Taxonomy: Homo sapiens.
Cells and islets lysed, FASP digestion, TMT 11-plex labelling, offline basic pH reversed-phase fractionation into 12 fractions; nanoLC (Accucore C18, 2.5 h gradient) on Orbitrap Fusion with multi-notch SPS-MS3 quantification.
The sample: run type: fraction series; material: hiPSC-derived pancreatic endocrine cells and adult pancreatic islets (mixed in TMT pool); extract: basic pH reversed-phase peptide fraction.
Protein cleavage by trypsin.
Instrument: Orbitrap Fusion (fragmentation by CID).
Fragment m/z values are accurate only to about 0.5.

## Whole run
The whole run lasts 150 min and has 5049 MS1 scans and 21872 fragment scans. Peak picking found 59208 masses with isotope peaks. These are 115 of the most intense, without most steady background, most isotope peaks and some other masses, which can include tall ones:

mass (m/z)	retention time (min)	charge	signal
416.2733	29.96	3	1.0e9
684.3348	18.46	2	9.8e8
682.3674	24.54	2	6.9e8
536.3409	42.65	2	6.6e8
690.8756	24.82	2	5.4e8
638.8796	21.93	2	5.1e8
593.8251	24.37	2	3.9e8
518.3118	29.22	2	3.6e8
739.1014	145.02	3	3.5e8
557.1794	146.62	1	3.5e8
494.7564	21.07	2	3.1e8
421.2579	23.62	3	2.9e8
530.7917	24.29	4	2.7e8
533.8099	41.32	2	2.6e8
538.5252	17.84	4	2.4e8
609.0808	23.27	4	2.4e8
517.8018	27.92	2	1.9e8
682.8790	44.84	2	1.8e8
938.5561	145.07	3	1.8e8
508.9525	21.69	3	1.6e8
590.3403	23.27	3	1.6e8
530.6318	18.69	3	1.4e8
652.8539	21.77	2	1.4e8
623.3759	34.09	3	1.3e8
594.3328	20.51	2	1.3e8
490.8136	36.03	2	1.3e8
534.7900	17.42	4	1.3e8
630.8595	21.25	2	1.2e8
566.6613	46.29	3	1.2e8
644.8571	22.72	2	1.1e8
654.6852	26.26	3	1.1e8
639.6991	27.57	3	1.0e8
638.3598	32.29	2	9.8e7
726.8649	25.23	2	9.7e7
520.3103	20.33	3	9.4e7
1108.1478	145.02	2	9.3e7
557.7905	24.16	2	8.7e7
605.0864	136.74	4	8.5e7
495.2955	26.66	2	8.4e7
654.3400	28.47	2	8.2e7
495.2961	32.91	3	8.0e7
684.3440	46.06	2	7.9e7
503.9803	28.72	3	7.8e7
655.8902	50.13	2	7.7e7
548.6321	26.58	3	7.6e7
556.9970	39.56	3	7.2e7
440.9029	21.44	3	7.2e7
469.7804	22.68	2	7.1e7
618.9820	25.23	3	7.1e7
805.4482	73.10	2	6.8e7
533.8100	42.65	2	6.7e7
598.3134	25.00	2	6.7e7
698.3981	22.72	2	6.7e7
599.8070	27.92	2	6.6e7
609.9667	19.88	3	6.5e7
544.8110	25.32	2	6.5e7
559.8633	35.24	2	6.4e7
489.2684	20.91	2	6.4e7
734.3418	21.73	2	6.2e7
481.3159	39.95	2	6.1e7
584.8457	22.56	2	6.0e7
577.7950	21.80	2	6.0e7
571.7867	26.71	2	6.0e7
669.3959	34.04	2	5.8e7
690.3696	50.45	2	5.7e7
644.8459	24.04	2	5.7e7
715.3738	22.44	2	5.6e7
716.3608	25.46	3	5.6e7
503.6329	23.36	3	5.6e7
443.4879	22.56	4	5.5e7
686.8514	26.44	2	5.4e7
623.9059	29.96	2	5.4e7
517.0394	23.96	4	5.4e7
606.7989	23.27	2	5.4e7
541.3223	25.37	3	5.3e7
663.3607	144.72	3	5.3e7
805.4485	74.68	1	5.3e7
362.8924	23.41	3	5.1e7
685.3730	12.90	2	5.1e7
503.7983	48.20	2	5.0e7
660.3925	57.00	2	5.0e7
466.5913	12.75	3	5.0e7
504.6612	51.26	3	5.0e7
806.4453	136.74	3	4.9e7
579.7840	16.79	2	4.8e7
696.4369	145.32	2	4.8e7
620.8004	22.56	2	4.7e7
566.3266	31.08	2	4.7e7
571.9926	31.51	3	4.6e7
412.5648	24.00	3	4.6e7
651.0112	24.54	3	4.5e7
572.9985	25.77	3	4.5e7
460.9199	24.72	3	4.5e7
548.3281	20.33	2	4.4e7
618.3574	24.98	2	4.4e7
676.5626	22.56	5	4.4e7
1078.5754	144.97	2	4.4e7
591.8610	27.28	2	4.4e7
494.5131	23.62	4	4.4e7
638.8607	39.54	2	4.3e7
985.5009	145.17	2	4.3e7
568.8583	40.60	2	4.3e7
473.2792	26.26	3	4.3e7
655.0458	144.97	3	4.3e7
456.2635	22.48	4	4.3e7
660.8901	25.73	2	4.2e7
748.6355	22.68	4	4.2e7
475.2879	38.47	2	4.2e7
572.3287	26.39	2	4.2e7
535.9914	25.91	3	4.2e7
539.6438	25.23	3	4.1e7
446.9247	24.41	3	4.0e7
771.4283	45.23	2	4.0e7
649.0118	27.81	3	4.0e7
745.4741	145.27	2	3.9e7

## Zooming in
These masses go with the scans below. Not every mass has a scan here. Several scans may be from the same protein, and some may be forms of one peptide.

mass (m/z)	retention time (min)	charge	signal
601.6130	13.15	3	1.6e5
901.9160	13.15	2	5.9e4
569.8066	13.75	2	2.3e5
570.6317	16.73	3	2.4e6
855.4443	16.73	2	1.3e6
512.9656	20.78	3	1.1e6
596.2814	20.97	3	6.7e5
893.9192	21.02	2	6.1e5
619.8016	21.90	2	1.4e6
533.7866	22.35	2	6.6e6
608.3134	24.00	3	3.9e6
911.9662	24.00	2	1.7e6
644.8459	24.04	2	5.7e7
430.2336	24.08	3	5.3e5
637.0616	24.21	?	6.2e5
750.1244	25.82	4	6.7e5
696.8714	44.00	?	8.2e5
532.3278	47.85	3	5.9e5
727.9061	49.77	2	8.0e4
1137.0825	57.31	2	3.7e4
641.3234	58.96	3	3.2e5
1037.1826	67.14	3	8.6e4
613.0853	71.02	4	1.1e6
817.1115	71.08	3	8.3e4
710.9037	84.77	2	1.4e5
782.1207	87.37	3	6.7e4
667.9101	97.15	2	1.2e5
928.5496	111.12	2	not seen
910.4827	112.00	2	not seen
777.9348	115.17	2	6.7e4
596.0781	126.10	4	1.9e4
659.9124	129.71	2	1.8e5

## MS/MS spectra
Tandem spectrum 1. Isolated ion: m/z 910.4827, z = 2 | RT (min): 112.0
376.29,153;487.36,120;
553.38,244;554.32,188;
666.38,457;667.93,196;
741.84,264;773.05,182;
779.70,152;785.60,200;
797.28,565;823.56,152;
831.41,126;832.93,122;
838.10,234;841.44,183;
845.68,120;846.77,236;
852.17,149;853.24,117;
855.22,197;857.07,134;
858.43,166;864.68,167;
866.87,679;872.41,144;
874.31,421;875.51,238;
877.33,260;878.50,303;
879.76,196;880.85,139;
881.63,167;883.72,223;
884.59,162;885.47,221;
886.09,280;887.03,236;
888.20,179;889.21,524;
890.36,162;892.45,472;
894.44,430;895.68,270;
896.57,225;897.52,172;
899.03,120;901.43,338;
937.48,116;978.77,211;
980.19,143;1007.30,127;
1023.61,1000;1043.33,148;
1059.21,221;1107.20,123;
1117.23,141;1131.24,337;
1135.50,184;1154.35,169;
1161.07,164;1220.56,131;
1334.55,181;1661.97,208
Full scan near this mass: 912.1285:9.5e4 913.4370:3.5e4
Peptide matches: {"[TMT6plex]-C[Carbamidomethyl]YLMPFGTGTSK[TMT6plex]": "95%"}
Peaks accounted for:
- 376.29: y1
- 1023.61: y8
- 553.38: b2
- 666.38: b3
- 797.28: b4
- 894.44: b5
- 901.43: parent-H2O 2+

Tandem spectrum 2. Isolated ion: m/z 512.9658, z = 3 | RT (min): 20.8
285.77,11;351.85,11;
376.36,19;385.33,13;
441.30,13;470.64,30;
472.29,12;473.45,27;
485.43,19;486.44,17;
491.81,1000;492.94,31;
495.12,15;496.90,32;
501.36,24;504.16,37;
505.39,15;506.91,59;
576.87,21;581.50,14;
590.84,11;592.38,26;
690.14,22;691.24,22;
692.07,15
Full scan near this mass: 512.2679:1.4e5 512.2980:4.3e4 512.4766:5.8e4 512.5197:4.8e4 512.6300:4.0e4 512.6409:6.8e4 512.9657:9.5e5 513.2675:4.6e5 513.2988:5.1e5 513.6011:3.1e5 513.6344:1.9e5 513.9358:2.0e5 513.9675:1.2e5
Peptide matches: {"[TMT6plex]-RLVM[Oxidation]AESEK[TMT6plex]": "90%"}
Peaks accounted for:
- 592.38: y3
- 470.64: y6 2+
- 473.45: b6 2+

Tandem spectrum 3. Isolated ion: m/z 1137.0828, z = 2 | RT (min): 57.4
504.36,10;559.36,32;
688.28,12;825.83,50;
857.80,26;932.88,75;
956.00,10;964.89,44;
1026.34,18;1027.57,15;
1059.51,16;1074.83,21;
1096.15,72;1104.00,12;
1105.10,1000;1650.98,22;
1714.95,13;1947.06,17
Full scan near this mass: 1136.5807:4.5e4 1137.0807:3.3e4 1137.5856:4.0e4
Peptide matches: {"[TMT6plex]-DVDEAYM[Oxidation]NK[TMT6plex]VELESR with an M+1 precursor": "85%"}
Peaks accounted for:
- 504.36: y4
- 857.80: y12 2+
- 964.89: y14 2+
- 559.36: b3

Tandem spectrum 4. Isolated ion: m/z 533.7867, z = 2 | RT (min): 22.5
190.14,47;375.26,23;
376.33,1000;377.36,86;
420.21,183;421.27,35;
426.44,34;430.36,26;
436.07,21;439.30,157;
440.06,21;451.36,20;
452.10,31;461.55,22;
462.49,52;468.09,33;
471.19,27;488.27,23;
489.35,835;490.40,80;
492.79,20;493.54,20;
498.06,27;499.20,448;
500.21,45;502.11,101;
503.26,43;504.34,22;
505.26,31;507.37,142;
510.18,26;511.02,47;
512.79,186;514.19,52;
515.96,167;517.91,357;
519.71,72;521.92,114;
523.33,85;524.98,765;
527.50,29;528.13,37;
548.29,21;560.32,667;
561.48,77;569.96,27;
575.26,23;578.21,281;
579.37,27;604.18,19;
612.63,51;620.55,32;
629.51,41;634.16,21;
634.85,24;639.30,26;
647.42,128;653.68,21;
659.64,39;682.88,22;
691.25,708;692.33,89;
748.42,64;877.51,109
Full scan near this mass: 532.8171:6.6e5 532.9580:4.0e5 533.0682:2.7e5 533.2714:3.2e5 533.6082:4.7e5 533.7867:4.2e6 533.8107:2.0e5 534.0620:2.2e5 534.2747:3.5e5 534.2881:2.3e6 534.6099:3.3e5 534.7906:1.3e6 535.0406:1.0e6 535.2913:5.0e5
Peptide matches: {"[Acetyl]-M[Oxidation]ETSALK[TMT6plex]": "99%"}
Peaks accounted for:
- 376.33: y1
- 489.35: y2
- 560.32: y3
- 647.42: y4
- 748.42: y5
- 877.51: y6
- 439.30: y6 2+
- 190.14: b1
- 420.21: b3
- 507.37: b4
- 578.21: b5
- 691.25: b6
- 629.51: y4-H2O
- 524.98: parent-H2O 2+
- 377.36: y1 iso1
- 421.27: b3 iso1
- 490.40: y2 iso1
- 561.48: y3 iso1
- 579.37: b5 iso1
- 692.33: b6 iso1

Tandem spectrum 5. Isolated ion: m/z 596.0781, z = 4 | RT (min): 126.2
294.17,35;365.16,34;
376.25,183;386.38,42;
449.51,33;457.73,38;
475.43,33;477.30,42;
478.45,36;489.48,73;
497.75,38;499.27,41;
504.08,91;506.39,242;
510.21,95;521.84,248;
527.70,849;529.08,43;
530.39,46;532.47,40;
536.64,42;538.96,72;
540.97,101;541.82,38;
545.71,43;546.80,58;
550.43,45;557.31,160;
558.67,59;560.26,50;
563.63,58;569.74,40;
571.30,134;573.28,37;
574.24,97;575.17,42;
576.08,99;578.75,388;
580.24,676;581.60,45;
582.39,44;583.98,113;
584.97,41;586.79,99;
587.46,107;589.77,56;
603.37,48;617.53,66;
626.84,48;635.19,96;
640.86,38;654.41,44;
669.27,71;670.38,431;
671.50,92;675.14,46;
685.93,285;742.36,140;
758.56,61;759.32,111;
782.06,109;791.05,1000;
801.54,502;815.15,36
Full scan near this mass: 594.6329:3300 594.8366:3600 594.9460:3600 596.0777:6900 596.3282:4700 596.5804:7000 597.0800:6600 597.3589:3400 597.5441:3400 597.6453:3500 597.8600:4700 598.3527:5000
Peptide matches: {"[TMT6plex]-VLDIMPLTLHAC[Carbamidomethyl]M[Oxidation]HQK[TMT6plex]": "99%"}
Peaks accounted for:
- 376.25: y1
- 510.21: y6 2+
- 578.75: y7 2+
- 635.19: y8 2+
- 685.93: y9 2+
- 742.36: y10 2+
- 791.05: y11 2+
- 527.70: y11 3+
- 571.30: y12 3+
- 557.31: b3
- 670.38: b4
- 801.54: b5
- 506.39: b7 2+
- 782.06: y11-H2O 2+
- 671.50: b4 iso1

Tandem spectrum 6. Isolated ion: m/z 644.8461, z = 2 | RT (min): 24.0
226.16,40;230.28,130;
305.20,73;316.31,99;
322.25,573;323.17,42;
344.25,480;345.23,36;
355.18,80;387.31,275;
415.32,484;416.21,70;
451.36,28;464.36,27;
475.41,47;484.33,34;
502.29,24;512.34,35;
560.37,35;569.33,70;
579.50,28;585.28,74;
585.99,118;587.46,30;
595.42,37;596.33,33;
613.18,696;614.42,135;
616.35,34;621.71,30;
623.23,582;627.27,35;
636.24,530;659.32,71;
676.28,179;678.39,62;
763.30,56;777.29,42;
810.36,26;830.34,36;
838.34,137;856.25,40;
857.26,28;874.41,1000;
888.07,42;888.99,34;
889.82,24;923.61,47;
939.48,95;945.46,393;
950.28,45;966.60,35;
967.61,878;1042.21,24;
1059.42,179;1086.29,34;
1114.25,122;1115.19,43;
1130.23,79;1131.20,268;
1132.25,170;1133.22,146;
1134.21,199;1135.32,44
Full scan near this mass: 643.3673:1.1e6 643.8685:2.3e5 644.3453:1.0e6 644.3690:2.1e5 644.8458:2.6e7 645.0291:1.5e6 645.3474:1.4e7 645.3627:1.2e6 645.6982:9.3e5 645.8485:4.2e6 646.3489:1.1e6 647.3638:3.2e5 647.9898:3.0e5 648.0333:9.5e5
Peptide matches: {"[TMT6plex]-NAPTPQEFR": "99%"}
Peaks accounted for:
- 322.25: y2
- 451.36: y3
- 676.28: y5
- 777.29: y6
- 874.41: y7
- 945.46: y8
- 344.25: b1
- 415.32: b2
- 512.34: b3
- 613.18: b4
- 838.34: b6
- 967.61: b7
- 305.20: y2-NH3
- 659.32: y5-NH3
- 595.42: b4-H2O
- 316.31: a1
- 387.31: a2
- 484.33: a3
- 939.48: a7
- 636.24: parent-H2O 2+
- 416.21: b2 iso1

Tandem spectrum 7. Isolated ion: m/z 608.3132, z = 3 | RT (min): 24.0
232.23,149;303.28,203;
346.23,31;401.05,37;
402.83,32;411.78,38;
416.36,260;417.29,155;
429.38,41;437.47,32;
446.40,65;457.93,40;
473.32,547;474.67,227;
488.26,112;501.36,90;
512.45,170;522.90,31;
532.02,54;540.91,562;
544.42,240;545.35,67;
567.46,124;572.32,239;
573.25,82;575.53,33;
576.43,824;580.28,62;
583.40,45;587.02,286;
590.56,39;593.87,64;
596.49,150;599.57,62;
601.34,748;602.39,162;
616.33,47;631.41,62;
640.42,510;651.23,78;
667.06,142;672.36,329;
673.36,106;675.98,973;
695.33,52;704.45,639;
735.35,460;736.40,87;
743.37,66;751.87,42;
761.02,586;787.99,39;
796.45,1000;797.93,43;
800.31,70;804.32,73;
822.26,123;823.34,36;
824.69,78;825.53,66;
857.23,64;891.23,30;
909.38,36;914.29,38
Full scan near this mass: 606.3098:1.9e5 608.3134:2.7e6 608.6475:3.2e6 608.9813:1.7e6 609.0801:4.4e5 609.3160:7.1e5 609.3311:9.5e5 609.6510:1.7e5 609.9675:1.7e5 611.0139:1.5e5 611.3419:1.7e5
Peptide matches: {"[TMT6plex]-EAAAYSSGGGAAGAGLAGR": "99%"}
Peaks accounted for:
- 232.23: y2
- 303.28: y3
- 416.36: y4
- 473.32: y5
- 544.42: y6
- 601.34: y7
- 672.36: y8
- 743.37: y9
- 800.31: y10
- 429.38: y11 2+
- 457.93: y12 2+
- 572.32: b4
- 735.35: b5
- 822.26: b6
- 909.38: b7
- 512.45: b9 2+
- 540.91: b10 2+
- 576.43: b11 2+
- 640.42: b13 2+
- 675.98: b14 2+
- 704.45: b15 2+
- 761.02: b16 2+
- 796.45: b17 2+
- 583.40: y7-H2O
- 567.46: b11-H2O 2+
- 667.06: b14-H2O 2+
- 501.36: b3 or y13 2+
- 545.35: y6 iso1
- 573.25: b4 iso1
- 602.39: y7 iso1
- 673.36: y8 iso1
- 736.40: b5 iso1
- 823.34: b6 iso1

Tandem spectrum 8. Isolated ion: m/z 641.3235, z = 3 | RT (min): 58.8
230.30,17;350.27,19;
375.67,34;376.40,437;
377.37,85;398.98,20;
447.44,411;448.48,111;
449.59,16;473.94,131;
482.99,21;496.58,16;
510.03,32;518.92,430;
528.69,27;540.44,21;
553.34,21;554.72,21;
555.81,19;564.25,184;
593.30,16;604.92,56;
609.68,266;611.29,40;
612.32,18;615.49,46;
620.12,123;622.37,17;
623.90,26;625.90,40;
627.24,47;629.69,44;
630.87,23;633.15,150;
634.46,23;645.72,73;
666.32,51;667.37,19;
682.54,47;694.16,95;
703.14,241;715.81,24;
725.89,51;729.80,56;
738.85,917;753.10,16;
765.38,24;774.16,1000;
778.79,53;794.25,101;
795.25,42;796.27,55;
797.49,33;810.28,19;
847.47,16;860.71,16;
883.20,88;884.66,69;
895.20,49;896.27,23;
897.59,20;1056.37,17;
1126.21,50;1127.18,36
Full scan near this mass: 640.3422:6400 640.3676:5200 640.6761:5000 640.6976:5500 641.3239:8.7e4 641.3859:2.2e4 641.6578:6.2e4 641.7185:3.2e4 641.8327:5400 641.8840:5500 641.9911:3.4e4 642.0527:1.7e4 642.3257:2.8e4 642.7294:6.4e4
Peptide matches: {"[TMT6plex]-C[Carbamidomethyl]YLGATC[Carbamidomethyl]AYDAAK[TMT6plex]": "99%"}
Peaks accounted for:
- 376.40: y1
- 447.44: y2
- 633.15: y4
- 796.27: y5
- 666.32: b3
- 794.25: b5
- 895.20: b6
- 1126.21: b8
- 703.14: b10 2+
- 774.16: b12 2+
- 518.92: b7-H2O 2+
- 554.72: b8-H2O 2+
- 620.12: y10-NH3 2+ or y10-H2O 2+
- 694.16: b10-H2O 2+ or b10-NH3 2+
- 377.37: y1 iso1
- 448.48: y2 iso1
- 667.37: b3 iso1
- 795.25: b5 iso1
- 896.27: b6 iso1
- 1127.18: b8 iso1

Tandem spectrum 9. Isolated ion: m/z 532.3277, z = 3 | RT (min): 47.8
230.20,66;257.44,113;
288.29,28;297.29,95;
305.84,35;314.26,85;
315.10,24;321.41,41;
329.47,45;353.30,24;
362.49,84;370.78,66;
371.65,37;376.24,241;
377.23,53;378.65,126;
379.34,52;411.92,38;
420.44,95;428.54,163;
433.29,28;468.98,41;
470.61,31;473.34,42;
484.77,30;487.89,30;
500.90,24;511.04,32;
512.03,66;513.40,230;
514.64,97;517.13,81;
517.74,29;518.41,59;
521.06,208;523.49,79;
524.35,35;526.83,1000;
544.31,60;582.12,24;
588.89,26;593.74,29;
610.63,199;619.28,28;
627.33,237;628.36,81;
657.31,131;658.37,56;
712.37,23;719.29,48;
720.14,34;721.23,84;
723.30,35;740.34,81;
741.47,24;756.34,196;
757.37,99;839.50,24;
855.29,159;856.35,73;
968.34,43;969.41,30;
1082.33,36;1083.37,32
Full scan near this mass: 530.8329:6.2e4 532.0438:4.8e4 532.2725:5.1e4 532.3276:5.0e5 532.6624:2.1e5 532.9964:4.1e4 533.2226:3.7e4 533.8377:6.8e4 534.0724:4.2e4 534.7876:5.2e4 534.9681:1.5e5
Peptide matches: {"[TMT6plex]-ENAIVVLNHK[TMT6plex]": "99%"}
Peaks accounted for:
- 376.24: y1
- 513.40: y2
- 257.44: y2 2+
- 627.33: y3
- 314.26: y3 2+
- 740.34: y4
- 839.50: y5
- 420.44: y5 2+
- 473.34: b2
- 544.31: b3
- 657.31: b4
- 756.34: b5
- 378.65: b5 2+
- 428.54: b6 2+
- 484.77: b7 2+
- 610.63: b9 2+
- 377.23: y1 iso1
- 628.36: y3 iso1
- 658.37: b4 iso1
- 741.47: y4 iso1
- 757.37: b5 iso1

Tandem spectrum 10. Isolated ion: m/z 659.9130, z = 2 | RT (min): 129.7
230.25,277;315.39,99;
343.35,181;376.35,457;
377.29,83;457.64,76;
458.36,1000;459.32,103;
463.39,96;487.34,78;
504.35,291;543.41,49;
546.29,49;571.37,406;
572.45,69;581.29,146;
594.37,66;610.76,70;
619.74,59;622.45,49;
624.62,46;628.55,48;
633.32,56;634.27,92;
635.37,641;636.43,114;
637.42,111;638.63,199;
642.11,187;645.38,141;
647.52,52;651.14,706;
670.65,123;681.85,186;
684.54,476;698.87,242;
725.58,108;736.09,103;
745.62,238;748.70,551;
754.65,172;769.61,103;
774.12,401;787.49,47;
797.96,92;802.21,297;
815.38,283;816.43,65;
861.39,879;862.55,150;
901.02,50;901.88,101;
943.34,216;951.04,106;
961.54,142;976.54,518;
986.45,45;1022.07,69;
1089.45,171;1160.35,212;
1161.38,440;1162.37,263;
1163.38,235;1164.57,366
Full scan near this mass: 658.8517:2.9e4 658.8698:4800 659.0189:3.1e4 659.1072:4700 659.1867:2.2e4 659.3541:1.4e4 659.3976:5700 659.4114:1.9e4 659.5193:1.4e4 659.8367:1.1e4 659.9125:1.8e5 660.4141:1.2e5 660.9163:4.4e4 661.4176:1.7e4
Peptide matches: {"[TMT6plex]-LDLLMQK[TMT6plex]": "99%"}
Peaks accounted for:
- 376.35: y1
- 504.35: y2
- 635.37: y3
- 748.70: y4
- 861.39: y5
- 976.54: y6
- 343.35: b1
- 458.36: b2
- 571.37: b3
- 684.54: b4
- 815.38: b5
- 487.34: y2-NH3
- 315.39: a1
- 543.41: a3
- 787.49: a5
- 651.14: parent-H2O 2+
- 377.29: y1 iso1
- 459.32: b2 iso1
- 572.45: b3 iso1
- 636.43: y3 iso1
- 816.43: b5 iso1
- 862.55: y5 iso1

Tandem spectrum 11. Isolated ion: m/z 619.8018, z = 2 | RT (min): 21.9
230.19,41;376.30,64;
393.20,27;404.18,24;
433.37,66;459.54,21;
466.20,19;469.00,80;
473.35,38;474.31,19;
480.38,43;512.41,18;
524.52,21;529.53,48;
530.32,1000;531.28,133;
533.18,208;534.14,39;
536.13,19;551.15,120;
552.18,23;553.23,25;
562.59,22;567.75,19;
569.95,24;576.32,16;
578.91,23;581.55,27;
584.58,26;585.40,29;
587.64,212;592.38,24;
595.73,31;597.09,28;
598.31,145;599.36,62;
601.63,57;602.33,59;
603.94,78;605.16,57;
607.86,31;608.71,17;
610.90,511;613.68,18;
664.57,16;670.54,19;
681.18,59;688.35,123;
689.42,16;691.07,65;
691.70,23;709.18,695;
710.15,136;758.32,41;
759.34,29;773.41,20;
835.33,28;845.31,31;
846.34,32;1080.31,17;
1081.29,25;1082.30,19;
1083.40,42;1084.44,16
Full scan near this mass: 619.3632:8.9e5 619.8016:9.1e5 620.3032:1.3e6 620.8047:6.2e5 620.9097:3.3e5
Peptide matches: {"[Acetyl]-METM[Oxidation]ASPGK[TMT6plex]": "98%"}
Peaks accounted for:
- 376.30: y1
- 433.37: y2
- 530.32: y3
- 688.35: y5
- 404.18: b3
- 551.15: b4
- 709.18: b6
- 533.18: b4-H2O
- 845.31: b8-H2O
- 681.18: a6
- 610.90: parent-H2O 2+
- 531.28: y3 iso1
- 534.14: b4-H2O iso1
- 552.18: b4 iso1
- 689.42: y5 iso1
- 710.15: b6 iso1

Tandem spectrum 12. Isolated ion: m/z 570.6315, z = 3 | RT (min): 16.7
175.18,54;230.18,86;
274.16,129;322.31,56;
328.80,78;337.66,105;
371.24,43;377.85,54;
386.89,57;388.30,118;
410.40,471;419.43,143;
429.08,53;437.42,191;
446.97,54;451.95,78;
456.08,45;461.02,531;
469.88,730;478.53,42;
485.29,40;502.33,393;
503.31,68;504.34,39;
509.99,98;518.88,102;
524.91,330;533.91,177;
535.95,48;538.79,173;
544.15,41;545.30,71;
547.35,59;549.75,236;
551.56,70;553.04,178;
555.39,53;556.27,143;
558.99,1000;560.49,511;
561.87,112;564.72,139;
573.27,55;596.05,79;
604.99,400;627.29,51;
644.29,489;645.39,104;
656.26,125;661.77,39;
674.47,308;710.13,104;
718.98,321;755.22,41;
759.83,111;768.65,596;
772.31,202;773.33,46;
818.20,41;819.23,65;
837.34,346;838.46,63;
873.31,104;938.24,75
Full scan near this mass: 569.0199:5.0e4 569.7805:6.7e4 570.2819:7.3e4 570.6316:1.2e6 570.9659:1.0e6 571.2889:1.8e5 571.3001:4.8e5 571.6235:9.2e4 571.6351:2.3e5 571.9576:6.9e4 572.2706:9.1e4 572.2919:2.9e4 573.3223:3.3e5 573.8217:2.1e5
Peptide matches: {"[TMT6plex]-GSQATYTQAANNVR": "99%"}
Peaks accounted for:
- 175.18: y1
- 274.16: y2
- 388.30: y3
- 644.29: y6
- 772.31: y7
- 386.89: y7 2+
- 873.31: y8
- 437.42: y8 2+
- 518.88: y9 2+
- 674.47: b5
- 337.66: b5 2+
- 837.34: b6
- 419.43: b6 2+
- 469.88: b7 2+
- 533.91: b8 2+
- 718.98: b12 2+
- 768.65: b13 2+
- 371.24: y3-NH3
- 627.29: y6-NH3
- 509.99: y9-H2O 2+
- 656.26: b5-H2O
- 461.02: b7-H2O 2+
- 524.91: b8-H2O 2+
- 710.13: b12-H2O 2+
- 502.33: y4 or b3
- 556.27: b4-NH3 or y5-NH3
- 560.49: b9-H2O 2+ or y10-H2O 2+
- 604.99: y11 2+ or b10 2+
- 564.72: parent-H2O 3+
- 645.39: y6 iso1
- 773.33: y7 iso1
- 838.46: b6 iso1

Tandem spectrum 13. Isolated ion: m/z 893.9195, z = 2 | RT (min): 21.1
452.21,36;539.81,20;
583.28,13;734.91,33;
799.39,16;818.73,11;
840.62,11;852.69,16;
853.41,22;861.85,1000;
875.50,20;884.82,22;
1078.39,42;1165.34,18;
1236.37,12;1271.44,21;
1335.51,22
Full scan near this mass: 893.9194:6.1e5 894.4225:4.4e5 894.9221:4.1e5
Peptide matches: {"[Acetyl]-M[Oxidation]ETMASPGK[TMT6plex]DNYR": "90%"}
Peaks accounted for:
- 452.21: y3
- 1078.39: y7
- 539.81: y7 2+
- 734.91: y11 2+
- 1335.51: b10
- 884.82: parent-H2O 2+

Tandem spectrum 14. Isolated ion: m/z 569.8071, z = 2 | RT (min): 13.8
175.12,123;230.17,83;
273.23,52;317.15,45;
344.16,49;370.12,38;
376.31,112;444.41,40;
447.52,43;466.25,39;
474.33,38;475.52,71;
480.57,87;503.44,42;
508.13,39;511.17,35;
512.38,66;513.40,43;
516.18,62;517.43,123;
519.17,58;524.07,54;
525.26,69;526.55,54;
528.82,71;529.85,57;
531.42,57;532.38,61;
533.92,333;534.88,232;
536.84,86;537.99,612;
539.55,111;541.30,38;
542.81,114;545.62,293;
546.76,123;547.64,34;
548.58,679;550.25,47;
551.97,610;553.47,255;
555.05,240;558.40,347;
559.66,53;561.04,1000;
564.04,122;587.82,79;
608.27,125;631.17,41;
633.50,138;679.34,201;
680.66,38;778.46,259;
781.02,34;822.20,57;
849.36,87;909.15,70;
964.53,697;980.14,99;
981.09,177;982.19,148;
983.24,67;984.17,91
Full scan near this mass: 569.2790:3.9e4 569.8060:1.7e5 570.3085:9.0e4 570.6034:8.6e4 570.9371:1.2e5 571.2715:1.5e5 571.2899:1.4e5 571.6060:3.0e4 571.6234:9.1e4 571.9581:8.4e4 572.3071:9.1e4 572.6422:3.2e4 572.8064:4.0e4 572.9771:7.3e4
Peptide matches: {"[TMT6plex]-SYQAVADR": "99%"}
Peaks accounted for:
- 175.12: y1
- 531.42: y5
- 317.15: b1
- 608.27: b3
- 679.34: b4
- 778.46: b5
- 849.36: b6
- 964.53: b7
- 344.16: y3-NH3
- 561.04: parent-H2O 2+

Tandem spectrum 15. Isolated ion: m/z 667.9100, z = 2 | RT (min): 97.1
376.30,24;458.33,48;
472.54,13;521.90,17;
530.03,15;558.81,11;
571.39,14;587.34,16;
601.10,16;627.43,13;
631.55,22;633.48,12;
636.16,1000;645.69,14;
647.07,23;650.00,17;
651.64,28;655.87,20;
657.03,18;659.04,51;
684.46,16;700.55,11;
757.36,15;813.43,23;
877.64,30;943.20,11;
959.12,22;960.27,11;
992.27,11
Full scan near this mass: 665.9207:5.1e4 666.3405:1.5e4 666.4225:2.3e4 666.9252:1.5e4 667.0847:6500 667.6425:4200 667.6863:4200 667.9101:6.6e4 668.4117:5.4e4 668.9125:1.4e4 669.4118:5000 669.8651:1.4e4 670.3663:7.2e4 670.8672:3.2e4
Compared with scan 10, the neutral mass is about 15.99 Da heavier. Shared peaks include that scan's b2, b4 and y1. Moved by the same mass: that scan's y5 to 877.64.
Peptide matches: {"[TMT6plex]-LDLLM[Oxidation]QK[TMT6plex]": "85%"}
Peaks accounted for:
- 376.30: y1
- 877.64: y5
- 458.33: b2
- 684.46: b4
- 813.43: b5-H2O
- 659.04: parent-H2O 2+

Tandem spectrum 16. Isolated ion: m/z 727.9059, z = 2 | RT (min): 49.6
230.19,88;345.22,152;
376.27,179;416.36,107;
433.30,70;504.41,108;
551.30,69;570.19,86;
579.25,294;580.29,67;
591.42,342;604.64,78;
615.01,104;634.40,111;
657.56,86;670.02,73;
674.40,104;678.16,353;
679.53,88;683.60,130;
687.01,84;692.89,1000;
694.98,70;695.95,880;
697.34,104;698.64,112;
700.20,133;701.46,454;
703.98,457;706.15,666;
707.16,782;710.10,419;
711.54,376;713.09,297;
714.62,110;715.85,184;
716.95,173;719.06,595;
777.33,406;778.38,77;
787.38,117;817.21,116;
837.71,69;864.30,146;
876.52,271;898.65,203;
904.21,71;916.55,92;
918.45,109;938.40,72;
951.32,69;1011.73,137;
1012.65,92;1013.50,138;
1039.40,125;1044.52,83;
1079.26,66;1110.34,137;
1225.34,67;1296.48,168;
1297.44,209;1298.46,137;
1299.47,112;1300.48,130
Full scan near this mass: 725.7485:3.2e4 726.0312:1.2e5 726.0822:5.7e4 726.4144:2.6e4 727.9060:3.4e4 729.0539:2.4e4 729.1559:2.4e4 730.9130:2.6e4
Peptide matches: {"[TMT6plex]-N[Deamidated]AYVWSQK[TMT6plex]": "99%"}
Peaks accounted for:
- 376.27: y1
- 504.41: y2
- 591.42: y3
- 777.33: y4
- 876.52: y5
- 1039.40: y6
- 345.22: b1
- 416.36: b2
- 579.25: b3
- 678.16: b4
- 864.30: b5
- 951.32: b6
- 551.30: a3
- 719.06: parent-H2O 2+
- 580.29: b3 iso1
- 778.38: y4 iso1

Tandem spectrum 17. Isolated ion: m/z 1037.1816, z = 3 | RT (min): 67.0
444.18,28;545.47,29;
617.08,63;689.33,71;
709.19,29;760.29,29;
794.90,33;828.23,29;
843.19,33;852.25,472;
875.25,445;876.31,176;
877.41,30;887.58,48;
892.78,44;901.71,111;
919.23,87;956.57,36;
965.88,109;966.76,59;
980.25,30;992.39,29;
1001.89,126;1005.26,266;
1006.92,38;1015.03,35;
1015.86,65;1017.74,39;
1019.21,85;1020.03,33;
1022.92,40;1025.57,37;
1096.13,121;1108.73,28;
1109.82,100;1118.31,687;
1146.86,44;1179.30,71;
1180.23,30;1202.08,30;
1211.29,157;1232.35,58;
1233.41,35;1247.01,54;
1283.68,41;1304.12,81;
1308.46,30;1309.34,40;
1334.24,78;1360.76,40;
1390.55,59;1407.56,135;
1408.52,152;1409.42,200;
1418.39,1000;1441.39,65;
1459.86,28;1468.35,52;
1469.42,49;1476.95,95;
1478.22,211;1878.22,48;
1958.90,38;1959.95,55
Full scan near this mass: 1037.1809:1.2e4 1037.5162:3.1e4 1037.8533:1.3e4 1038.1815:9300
Peptide matches: {"[TMT6plex]-TITSQDK[TMT6plex]PSGNDVEMETEANLDTR": "99%"}
Peaks accounted for:
- 689.33: y6
- 919.23: y8
- 1179.30: y10
- 1308.46: y11
- 1407.56: y12
- 1118.31: y18 2+
- 444.18: b2
- 760.29: b5
- 875.25: b6
- 1232.35: b7
- 852.25: b12 2+
- 901.71: b13 2+
- 965.88: b14 2+
- 1096.13: b16 2+
- 1211.29: b18 2+
- 1304.12: b20 2+
- 1468.35: b23 2+
- 1202.08: b18-H2O 2+
- 1408.52: b22-H2O 2+
- 876.31: b6 iso1
- 1180.23: y10 iso1
- 1233.41: b7 iso1

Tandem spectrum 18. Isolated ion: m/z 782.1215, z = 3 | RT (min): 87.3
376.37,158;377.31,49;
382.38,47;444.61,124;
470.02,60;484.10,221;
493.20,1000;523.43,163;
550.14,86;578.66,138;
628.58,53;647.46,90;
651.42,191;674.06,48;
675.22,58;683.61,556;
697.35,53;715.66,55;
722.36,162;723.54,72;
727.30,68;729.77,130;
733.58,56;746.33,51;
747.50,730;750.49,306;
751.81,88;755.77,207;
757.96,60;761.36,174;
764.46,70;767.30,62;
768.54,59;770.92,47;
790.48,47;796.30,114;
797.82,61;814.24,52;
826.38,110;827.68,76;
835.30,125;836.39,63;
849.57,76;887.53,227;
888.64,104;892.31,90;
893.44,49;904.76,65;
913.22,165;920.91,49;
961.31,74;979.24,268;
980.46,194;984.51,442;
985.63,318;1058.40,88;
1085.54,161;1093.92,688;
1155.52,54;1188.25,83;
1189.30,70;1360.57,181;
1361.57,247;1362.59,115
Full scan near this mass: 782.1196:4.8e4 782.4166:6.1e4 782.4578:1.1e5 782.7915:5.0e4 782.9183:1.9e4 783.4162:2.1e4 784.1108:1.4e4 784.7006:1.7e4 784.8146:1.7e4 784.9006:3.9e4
Peptide matches: {"[TMT6plex]-FC[Carbamidomethyl]GQLGSPLGNPPGK[TMT6plex]K[TMT6plex]": "99%"}
Peaks accounted for:
- 733.58: y2
- 790.48: y3
- 887.53: y4
- 984.51: y5
- 493.20: y5 2+
- 1155.52: y7
- 683.61: y9 2+
- 727.30: y10 2+
- 755.77: y11 2+
- 722.36: b4
- 835.30: b5
- 892.31: b6
- 979.24: b7
- 1360.57: b11
- 729.77: b12 2+
- 746.33: y11-H2O 2+
- 961.31: b7-H2O
- 1058.40: b8-H2O
- 723.54: b4 iso1
- 836.39: b5 iso1
- 888.64: y4 iso1
- 893.44: b6 iso1
- 985.63: y5 iso1

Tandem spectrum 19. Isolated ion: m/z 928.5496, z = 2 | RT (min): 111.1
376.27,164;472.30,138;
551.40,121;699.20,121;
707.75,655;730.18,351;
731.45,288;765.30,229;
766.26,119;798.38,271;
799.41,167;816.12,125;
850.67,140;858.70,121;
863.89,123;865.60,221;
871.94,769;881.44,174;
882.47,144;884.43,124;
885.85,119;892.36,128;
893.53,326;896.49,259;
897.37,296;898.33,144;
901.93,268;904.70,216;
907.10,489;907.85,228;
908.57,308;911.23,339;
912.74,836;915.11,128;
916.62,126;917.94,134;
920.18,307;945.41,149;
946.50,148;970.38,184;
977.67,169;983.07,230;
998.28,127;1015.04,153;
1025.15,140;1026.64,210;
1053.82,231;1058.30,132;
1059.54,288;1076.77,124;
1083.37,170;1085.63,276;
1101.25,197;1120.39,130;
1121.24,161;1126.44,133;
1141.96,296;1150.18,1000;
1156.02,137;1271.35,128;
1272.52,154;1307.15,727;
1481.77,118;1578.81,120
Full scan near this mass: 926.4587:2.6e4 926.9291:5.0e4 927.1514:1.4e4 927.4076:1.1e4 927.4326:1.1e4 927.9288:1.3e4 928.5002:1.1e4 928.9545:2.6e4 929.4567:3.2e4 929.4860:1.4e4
Peptide matches: {"[TMT6plex]-LELGGVINTPQEK[TMT6plex]": "90%"}
Peaks accounted for:
- 376.27: y1
- 730.18: y4
- 945.41: y6
- 1058.30: y7
- 1271.35: y10
- 472.30: b2
- 699.20: b5
- 798.38: b6
- 911.23: b7
- 1126.44: b9
- 920.18: parent-NH3 2+
- 799.41: b6 iso1

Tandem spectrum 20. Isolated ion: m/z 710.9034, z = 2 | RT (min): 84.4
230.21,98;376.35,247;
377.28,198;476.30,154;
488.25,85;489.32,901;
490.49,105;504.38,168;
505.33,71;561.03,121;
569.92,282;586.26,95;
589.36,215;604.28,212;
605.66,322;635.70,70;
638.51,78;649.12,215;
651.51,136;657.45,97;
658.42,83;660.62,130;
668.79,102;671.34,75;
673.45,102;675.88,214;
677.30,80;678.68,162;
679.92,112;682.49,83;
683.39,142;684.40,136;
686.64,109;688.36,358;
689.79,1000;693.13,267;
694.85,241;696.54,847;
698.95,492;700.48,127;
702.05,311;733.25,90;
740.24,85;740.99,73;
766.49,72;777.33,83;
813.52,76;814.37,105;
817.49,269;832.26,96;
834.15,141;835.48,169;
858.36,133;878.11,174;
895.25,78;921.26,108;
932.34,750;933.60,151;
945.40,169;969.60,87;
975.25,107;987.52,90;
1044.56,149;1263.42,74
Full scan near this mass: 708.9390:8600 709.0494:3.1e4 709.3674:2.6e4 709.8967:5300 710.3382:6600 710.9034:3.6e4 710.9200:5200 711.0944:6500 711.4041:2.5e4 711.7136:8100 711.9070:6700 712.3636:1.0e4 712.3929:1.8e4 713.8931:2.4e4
Peptide matches: {"[TMT6plex]-FVLVEN[Deamidated]GGVTR": "99%"}
Peaks accounted for:
- 489.32: y5
- 604.28: y6
- 733.25: y7
- 832.26: y8
- 945.40: y9
- 1044.56: y10
- 476.30: b2
- 589.36: b3
- 688.36: b4
- 817.49: b5
- 932.34: b6
- 586.26: y6-H2O
- 814.37: y8-H2O
- 671.34: b4-NH3
- 702.05: parent-H2O 2+
- 490.49: y5 iso1

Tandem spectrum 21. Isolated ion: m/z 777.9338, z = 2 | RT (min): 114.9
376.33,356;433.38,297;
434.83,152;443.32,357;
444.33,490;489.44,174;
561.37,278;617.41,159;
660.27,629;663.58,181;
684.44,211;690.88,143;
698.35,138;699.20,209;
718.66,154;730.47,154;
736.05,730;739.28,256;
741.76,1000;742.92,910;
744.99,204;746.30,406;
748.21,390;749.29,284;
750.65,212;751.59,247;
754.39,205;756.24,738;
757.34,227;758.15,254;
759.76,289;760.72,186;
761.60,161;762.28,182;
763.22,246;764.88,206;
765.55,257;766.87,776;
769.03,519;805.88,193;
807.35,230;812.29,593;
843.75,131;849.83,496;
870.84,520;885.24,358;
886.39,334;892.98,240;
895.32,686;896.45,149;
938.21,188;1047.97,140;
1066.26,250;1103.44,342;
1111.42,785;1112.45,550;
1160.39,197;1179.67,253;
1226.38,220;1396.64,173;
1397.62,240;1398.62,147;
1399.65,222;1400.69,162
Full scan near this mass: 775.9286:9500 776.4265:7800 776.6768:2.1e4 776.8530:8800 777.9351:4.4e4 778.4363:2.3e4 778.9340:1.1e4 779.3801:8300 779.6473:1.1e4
Peptide matches: {"[TMT6plex]-VDTDFMQLK[TMT6plex]": "99%"}
Peaks accounted for:
- 376.33: y1
- 489.44: y2
- 617.41: y3
- 748.21: y4
- 895.32: y5
- 1111.42: y7
- 1226.38: y8
- 444.33: b2
- 660.27: b4
- 807.35: b5
- 938.21: b6
- 1066.26: b7
- 1179.67: b8
- 769.03: parent-H2O 2+
- 896.45: y5 iso1
- 1112.45: y7 iso1

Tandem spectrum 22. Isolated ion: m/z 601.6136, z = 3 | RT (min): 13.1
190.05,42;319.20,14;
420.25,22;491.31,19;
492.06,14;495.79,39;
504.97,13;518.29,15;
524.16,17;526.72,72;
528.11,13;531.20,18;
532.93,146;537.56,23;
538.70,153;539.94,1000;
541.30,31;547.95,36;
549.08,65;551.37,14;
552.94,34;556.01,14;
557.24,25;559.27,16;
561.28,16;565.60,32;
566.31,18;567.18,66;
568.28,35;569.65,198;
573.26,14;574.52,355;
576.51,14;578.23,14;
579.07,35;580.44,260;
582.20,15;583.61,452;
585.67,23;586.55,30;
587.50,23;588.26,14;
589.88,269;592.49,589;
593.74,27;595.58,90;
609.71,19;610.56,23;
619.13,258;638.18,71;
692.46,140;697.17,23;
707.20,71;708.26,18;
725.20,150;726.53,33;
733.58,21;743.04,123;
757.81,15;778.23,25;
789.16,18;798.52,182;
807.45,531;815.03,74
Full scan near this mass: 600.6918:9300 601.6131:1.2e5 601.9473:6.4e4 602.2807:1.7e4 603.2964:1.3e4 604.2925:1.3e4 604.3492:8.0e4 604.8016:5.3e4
Peptide matches: {"[Acetyl]-M[Oxidation]ETM[Oxidation]ASPGK[TMT6plex]DNYR": "99%"}
Peaks accounted for:
- 539.94: y7 2+
- 583.61: y8 2+
- 692.46: y10 2+
- 743.04: y11 2+
- 807.45: y12 2+
- 538.70: y12 3+
- 190.05: b1
- 420.25: b3
- 638.18: b5
- 725.20: b6
- 815.03: b12 2+
- 574.52: y8-H2O 2+
- 798.52: y12-H2O 2+
- 707.20: b6-H2O
- 619.13: y9 2+ or b9 2+
- 595.58: parent-H2O 3+
- 708.26: b6-H2O iso1

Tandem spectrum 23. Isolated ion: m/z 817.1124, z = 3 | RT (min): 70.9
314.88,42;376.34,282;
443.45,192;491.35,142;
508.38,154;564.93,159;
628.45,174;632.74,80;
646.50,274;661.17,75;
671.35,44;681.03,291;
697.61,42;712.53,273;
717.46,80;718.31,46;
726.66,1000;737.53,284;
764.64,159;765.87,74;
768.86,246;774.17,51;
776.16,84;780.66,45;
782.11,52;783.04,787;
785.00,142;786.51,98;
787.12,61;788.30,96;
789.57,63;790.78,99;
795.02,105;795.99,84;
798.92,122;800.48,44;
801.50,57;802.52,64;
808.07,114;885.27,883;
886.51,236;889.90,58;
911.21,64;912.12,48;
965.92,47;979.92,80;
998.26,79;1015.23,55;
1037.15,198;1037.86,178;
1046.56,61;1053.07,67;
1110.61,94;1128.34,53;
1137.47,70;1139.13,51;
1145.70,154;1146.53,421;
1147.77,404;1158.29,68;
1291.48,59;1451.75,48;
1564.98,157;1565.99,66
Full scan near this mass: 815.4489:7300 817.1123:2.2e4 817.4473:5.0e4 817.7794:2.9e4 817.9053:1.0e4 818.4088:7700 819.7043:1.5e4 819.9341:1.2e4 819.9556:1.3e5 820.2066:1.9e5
Peptide matches: {"[TMT6plex]-ELK[TMT6plex]GELYC[Carbamidomethyl]LPC[Carbamidomethyl]HDK[TMT6plex]": "99%"}
Peaks accounted for:
- 376.34: y1
- 491.35: y2
- 628.45: y3
- 314.88: y3 2+
- 788.30: y4
- 443.45: y5 2+
- 508.38: b5 2+
- 564.93: b6 2+
- 646.50: b7 2+
- 1451.75: b8
- 726.66: b8 2+
- 1564.98: b9
- 783.04: b9 2+
- 979.92: b12 2+
- 1037.86: b13 2+
- 1037.15: y13-H2O 2+
- 717.46: b8-H2O 2+
- 1565.99: b9 iso1

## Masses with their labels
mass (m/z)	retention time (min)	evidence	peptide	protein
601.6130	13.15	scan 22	[Acetyl]-M[Oxidation]ETM[Oxidation]ASPGK[TMT6plex]DNYR	KPNA6
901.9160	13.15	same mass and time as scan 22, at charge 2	[Acetyl]-M[Oxidation]ETM[Oxidation]ASPGK[TMT6plex]DNYR	KPNA6
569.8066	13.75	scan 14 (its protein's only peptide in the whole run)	[TMT6plex]-SYQAVADR	ENGASE (rests on one peptide)
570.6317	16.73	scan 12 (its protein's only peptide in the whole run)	[TMT6plex]-GSQATYTQAANNVR	PNLIPRP1 (rests on one peptide)
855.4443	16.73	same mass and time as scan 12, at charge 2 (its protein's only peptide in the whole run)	[TMT6plex]-GSQATYTQAANNVR	PNLIPRP1 (rests on one peptide)
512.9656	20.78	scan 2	[TMT6plex]-RLVM[Oxidation]AESEK[TMT6plex]	NUMA1
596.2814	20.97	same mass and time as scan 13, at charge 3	[Acetyl]-M[Oxidation]ETMASPGK[TMT6plex]DNYR	KPNA6
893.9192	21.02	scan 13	[Acetyl]-M[Oxidation]ETMASPGK[TMT6plex]DNYR	KPNA6
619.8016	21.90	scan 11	[Acetyl]-METM[Oxidation]ASPGK[TMT6plex]	KPNA6
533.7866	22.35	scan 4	[Acetyl]-M[Oxidation]ETSALK[TMT6plex]	RFC5
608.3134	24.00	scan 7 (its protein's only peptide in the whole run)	[TMT6plex]-EAAAYSSGGGAAGAGLAGR	GATA4 (rests on one peptide)
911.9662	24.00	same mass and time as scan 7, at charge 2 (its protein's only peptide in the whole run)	[TMT6plex]-EAAAYSSGGGAAGAGLAGR	GATA4 (rests on one peptide)
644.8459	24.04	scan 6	[TMT6plex]-NAPTPQEFR	NCAM1
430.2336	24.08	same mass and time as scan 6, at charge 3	[TMT6plex]-NAPTPQEFR	NCAM1
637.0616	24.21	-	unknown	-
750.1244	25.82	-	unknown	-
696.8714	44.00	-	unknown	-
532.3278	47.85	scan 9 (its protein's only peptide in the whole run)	[TMT6plex]-ENAIVVLNHK[TMT6plex]	AGPAT4 (rests on one peptide)
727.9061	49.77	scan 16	[TMT6plex]-N[Deamidated]AYVWSQK[TMT6plex]	ARPC1A
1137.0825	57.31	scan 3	[TMT6plex]-DVDEAYM[Oxidation]NK[TMT6plex]VELESR with an M+1 precursor	KRT8 (or a close relative)
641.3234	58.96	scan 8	[TMT6plex]-C[Carbamidomethyl]YLGATC[Carbamidomethyl]AYDAAK[TMT6plex]	GEMIN5
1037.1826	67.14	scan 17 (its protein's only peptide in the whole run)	[TMT6plex]-TITSQDK[TMT6plex]PSGNDVEMETEANLDTR	TERF1 (rests on one peptide)
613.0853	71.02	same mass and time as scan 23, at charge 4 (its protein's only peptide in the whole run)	[TMT6plex]-ELK[TMT6plex]GELYC[Carbamidomethyl]LPC[Carbamidomethyl]HDK[TMT6plex]	LIMS1 (or a close relative) (rests on one peptide)
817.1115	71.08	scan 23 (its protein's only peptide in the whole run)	[TMT6plex]-ELK[TMT6plex]GELYC[Carbamidomethyl]LPC[Carbamidomethyl]HDK[TMT6plex]	LIMS1 (or a close relative) (rests on one peptide)
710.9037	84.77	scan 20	[TMT6plex]-FVLVEN[Deamidated]GGVTR	STBD1
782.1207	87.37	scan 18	[TMT6plex]-FC[Carbamidomethyl]GQLGSPLGNPPGK[TMT6plex]K[TMT6plex]	C1R
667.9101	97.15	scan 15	[TMT6plex]-LDLLM[Oxidation]QK[TMT6plex]	DDX24
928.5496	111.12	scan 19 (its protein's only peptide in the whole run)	[TMT6plex]-LELGGVINTPQEK[TMT6plex]	BBS7 (rests on one peptide)
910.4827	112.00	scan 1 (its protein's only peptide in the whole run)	[TMT6plex]-C[Carbamidomethyl]YLMPFGTGTSK[TMT6plex]	CYP7B1 (rests on one peptide)
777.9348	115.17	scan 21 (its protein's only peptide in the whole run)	[TMT6plex]-VDTDFMQLK[TMT6plex]	TASP1 (rests on one peptide)
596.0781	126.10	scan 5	[TMT6plex]-VLDIMPLTLHAC[Carbamidomethyl]M[Oxidation]HQK[TMT6plex]	DDX24
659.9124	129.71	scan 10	[TMT6plex]-LDLLMQK[TMT6plex]	DDX24

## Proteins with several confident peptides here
- Scans 5, 10 and 15: 2 peptides of ATP-dependent RNA helicase DDX24 (DDX24, Q9GZR7). These scans cover residues 535-541 and 609-624 of its 859 residues.
- Scans 11, 13 and 22: 2 peptides of Importin subunit alpha-7 (KPNA6, O60684). These scans cover residues 1-13 of its 536 residues.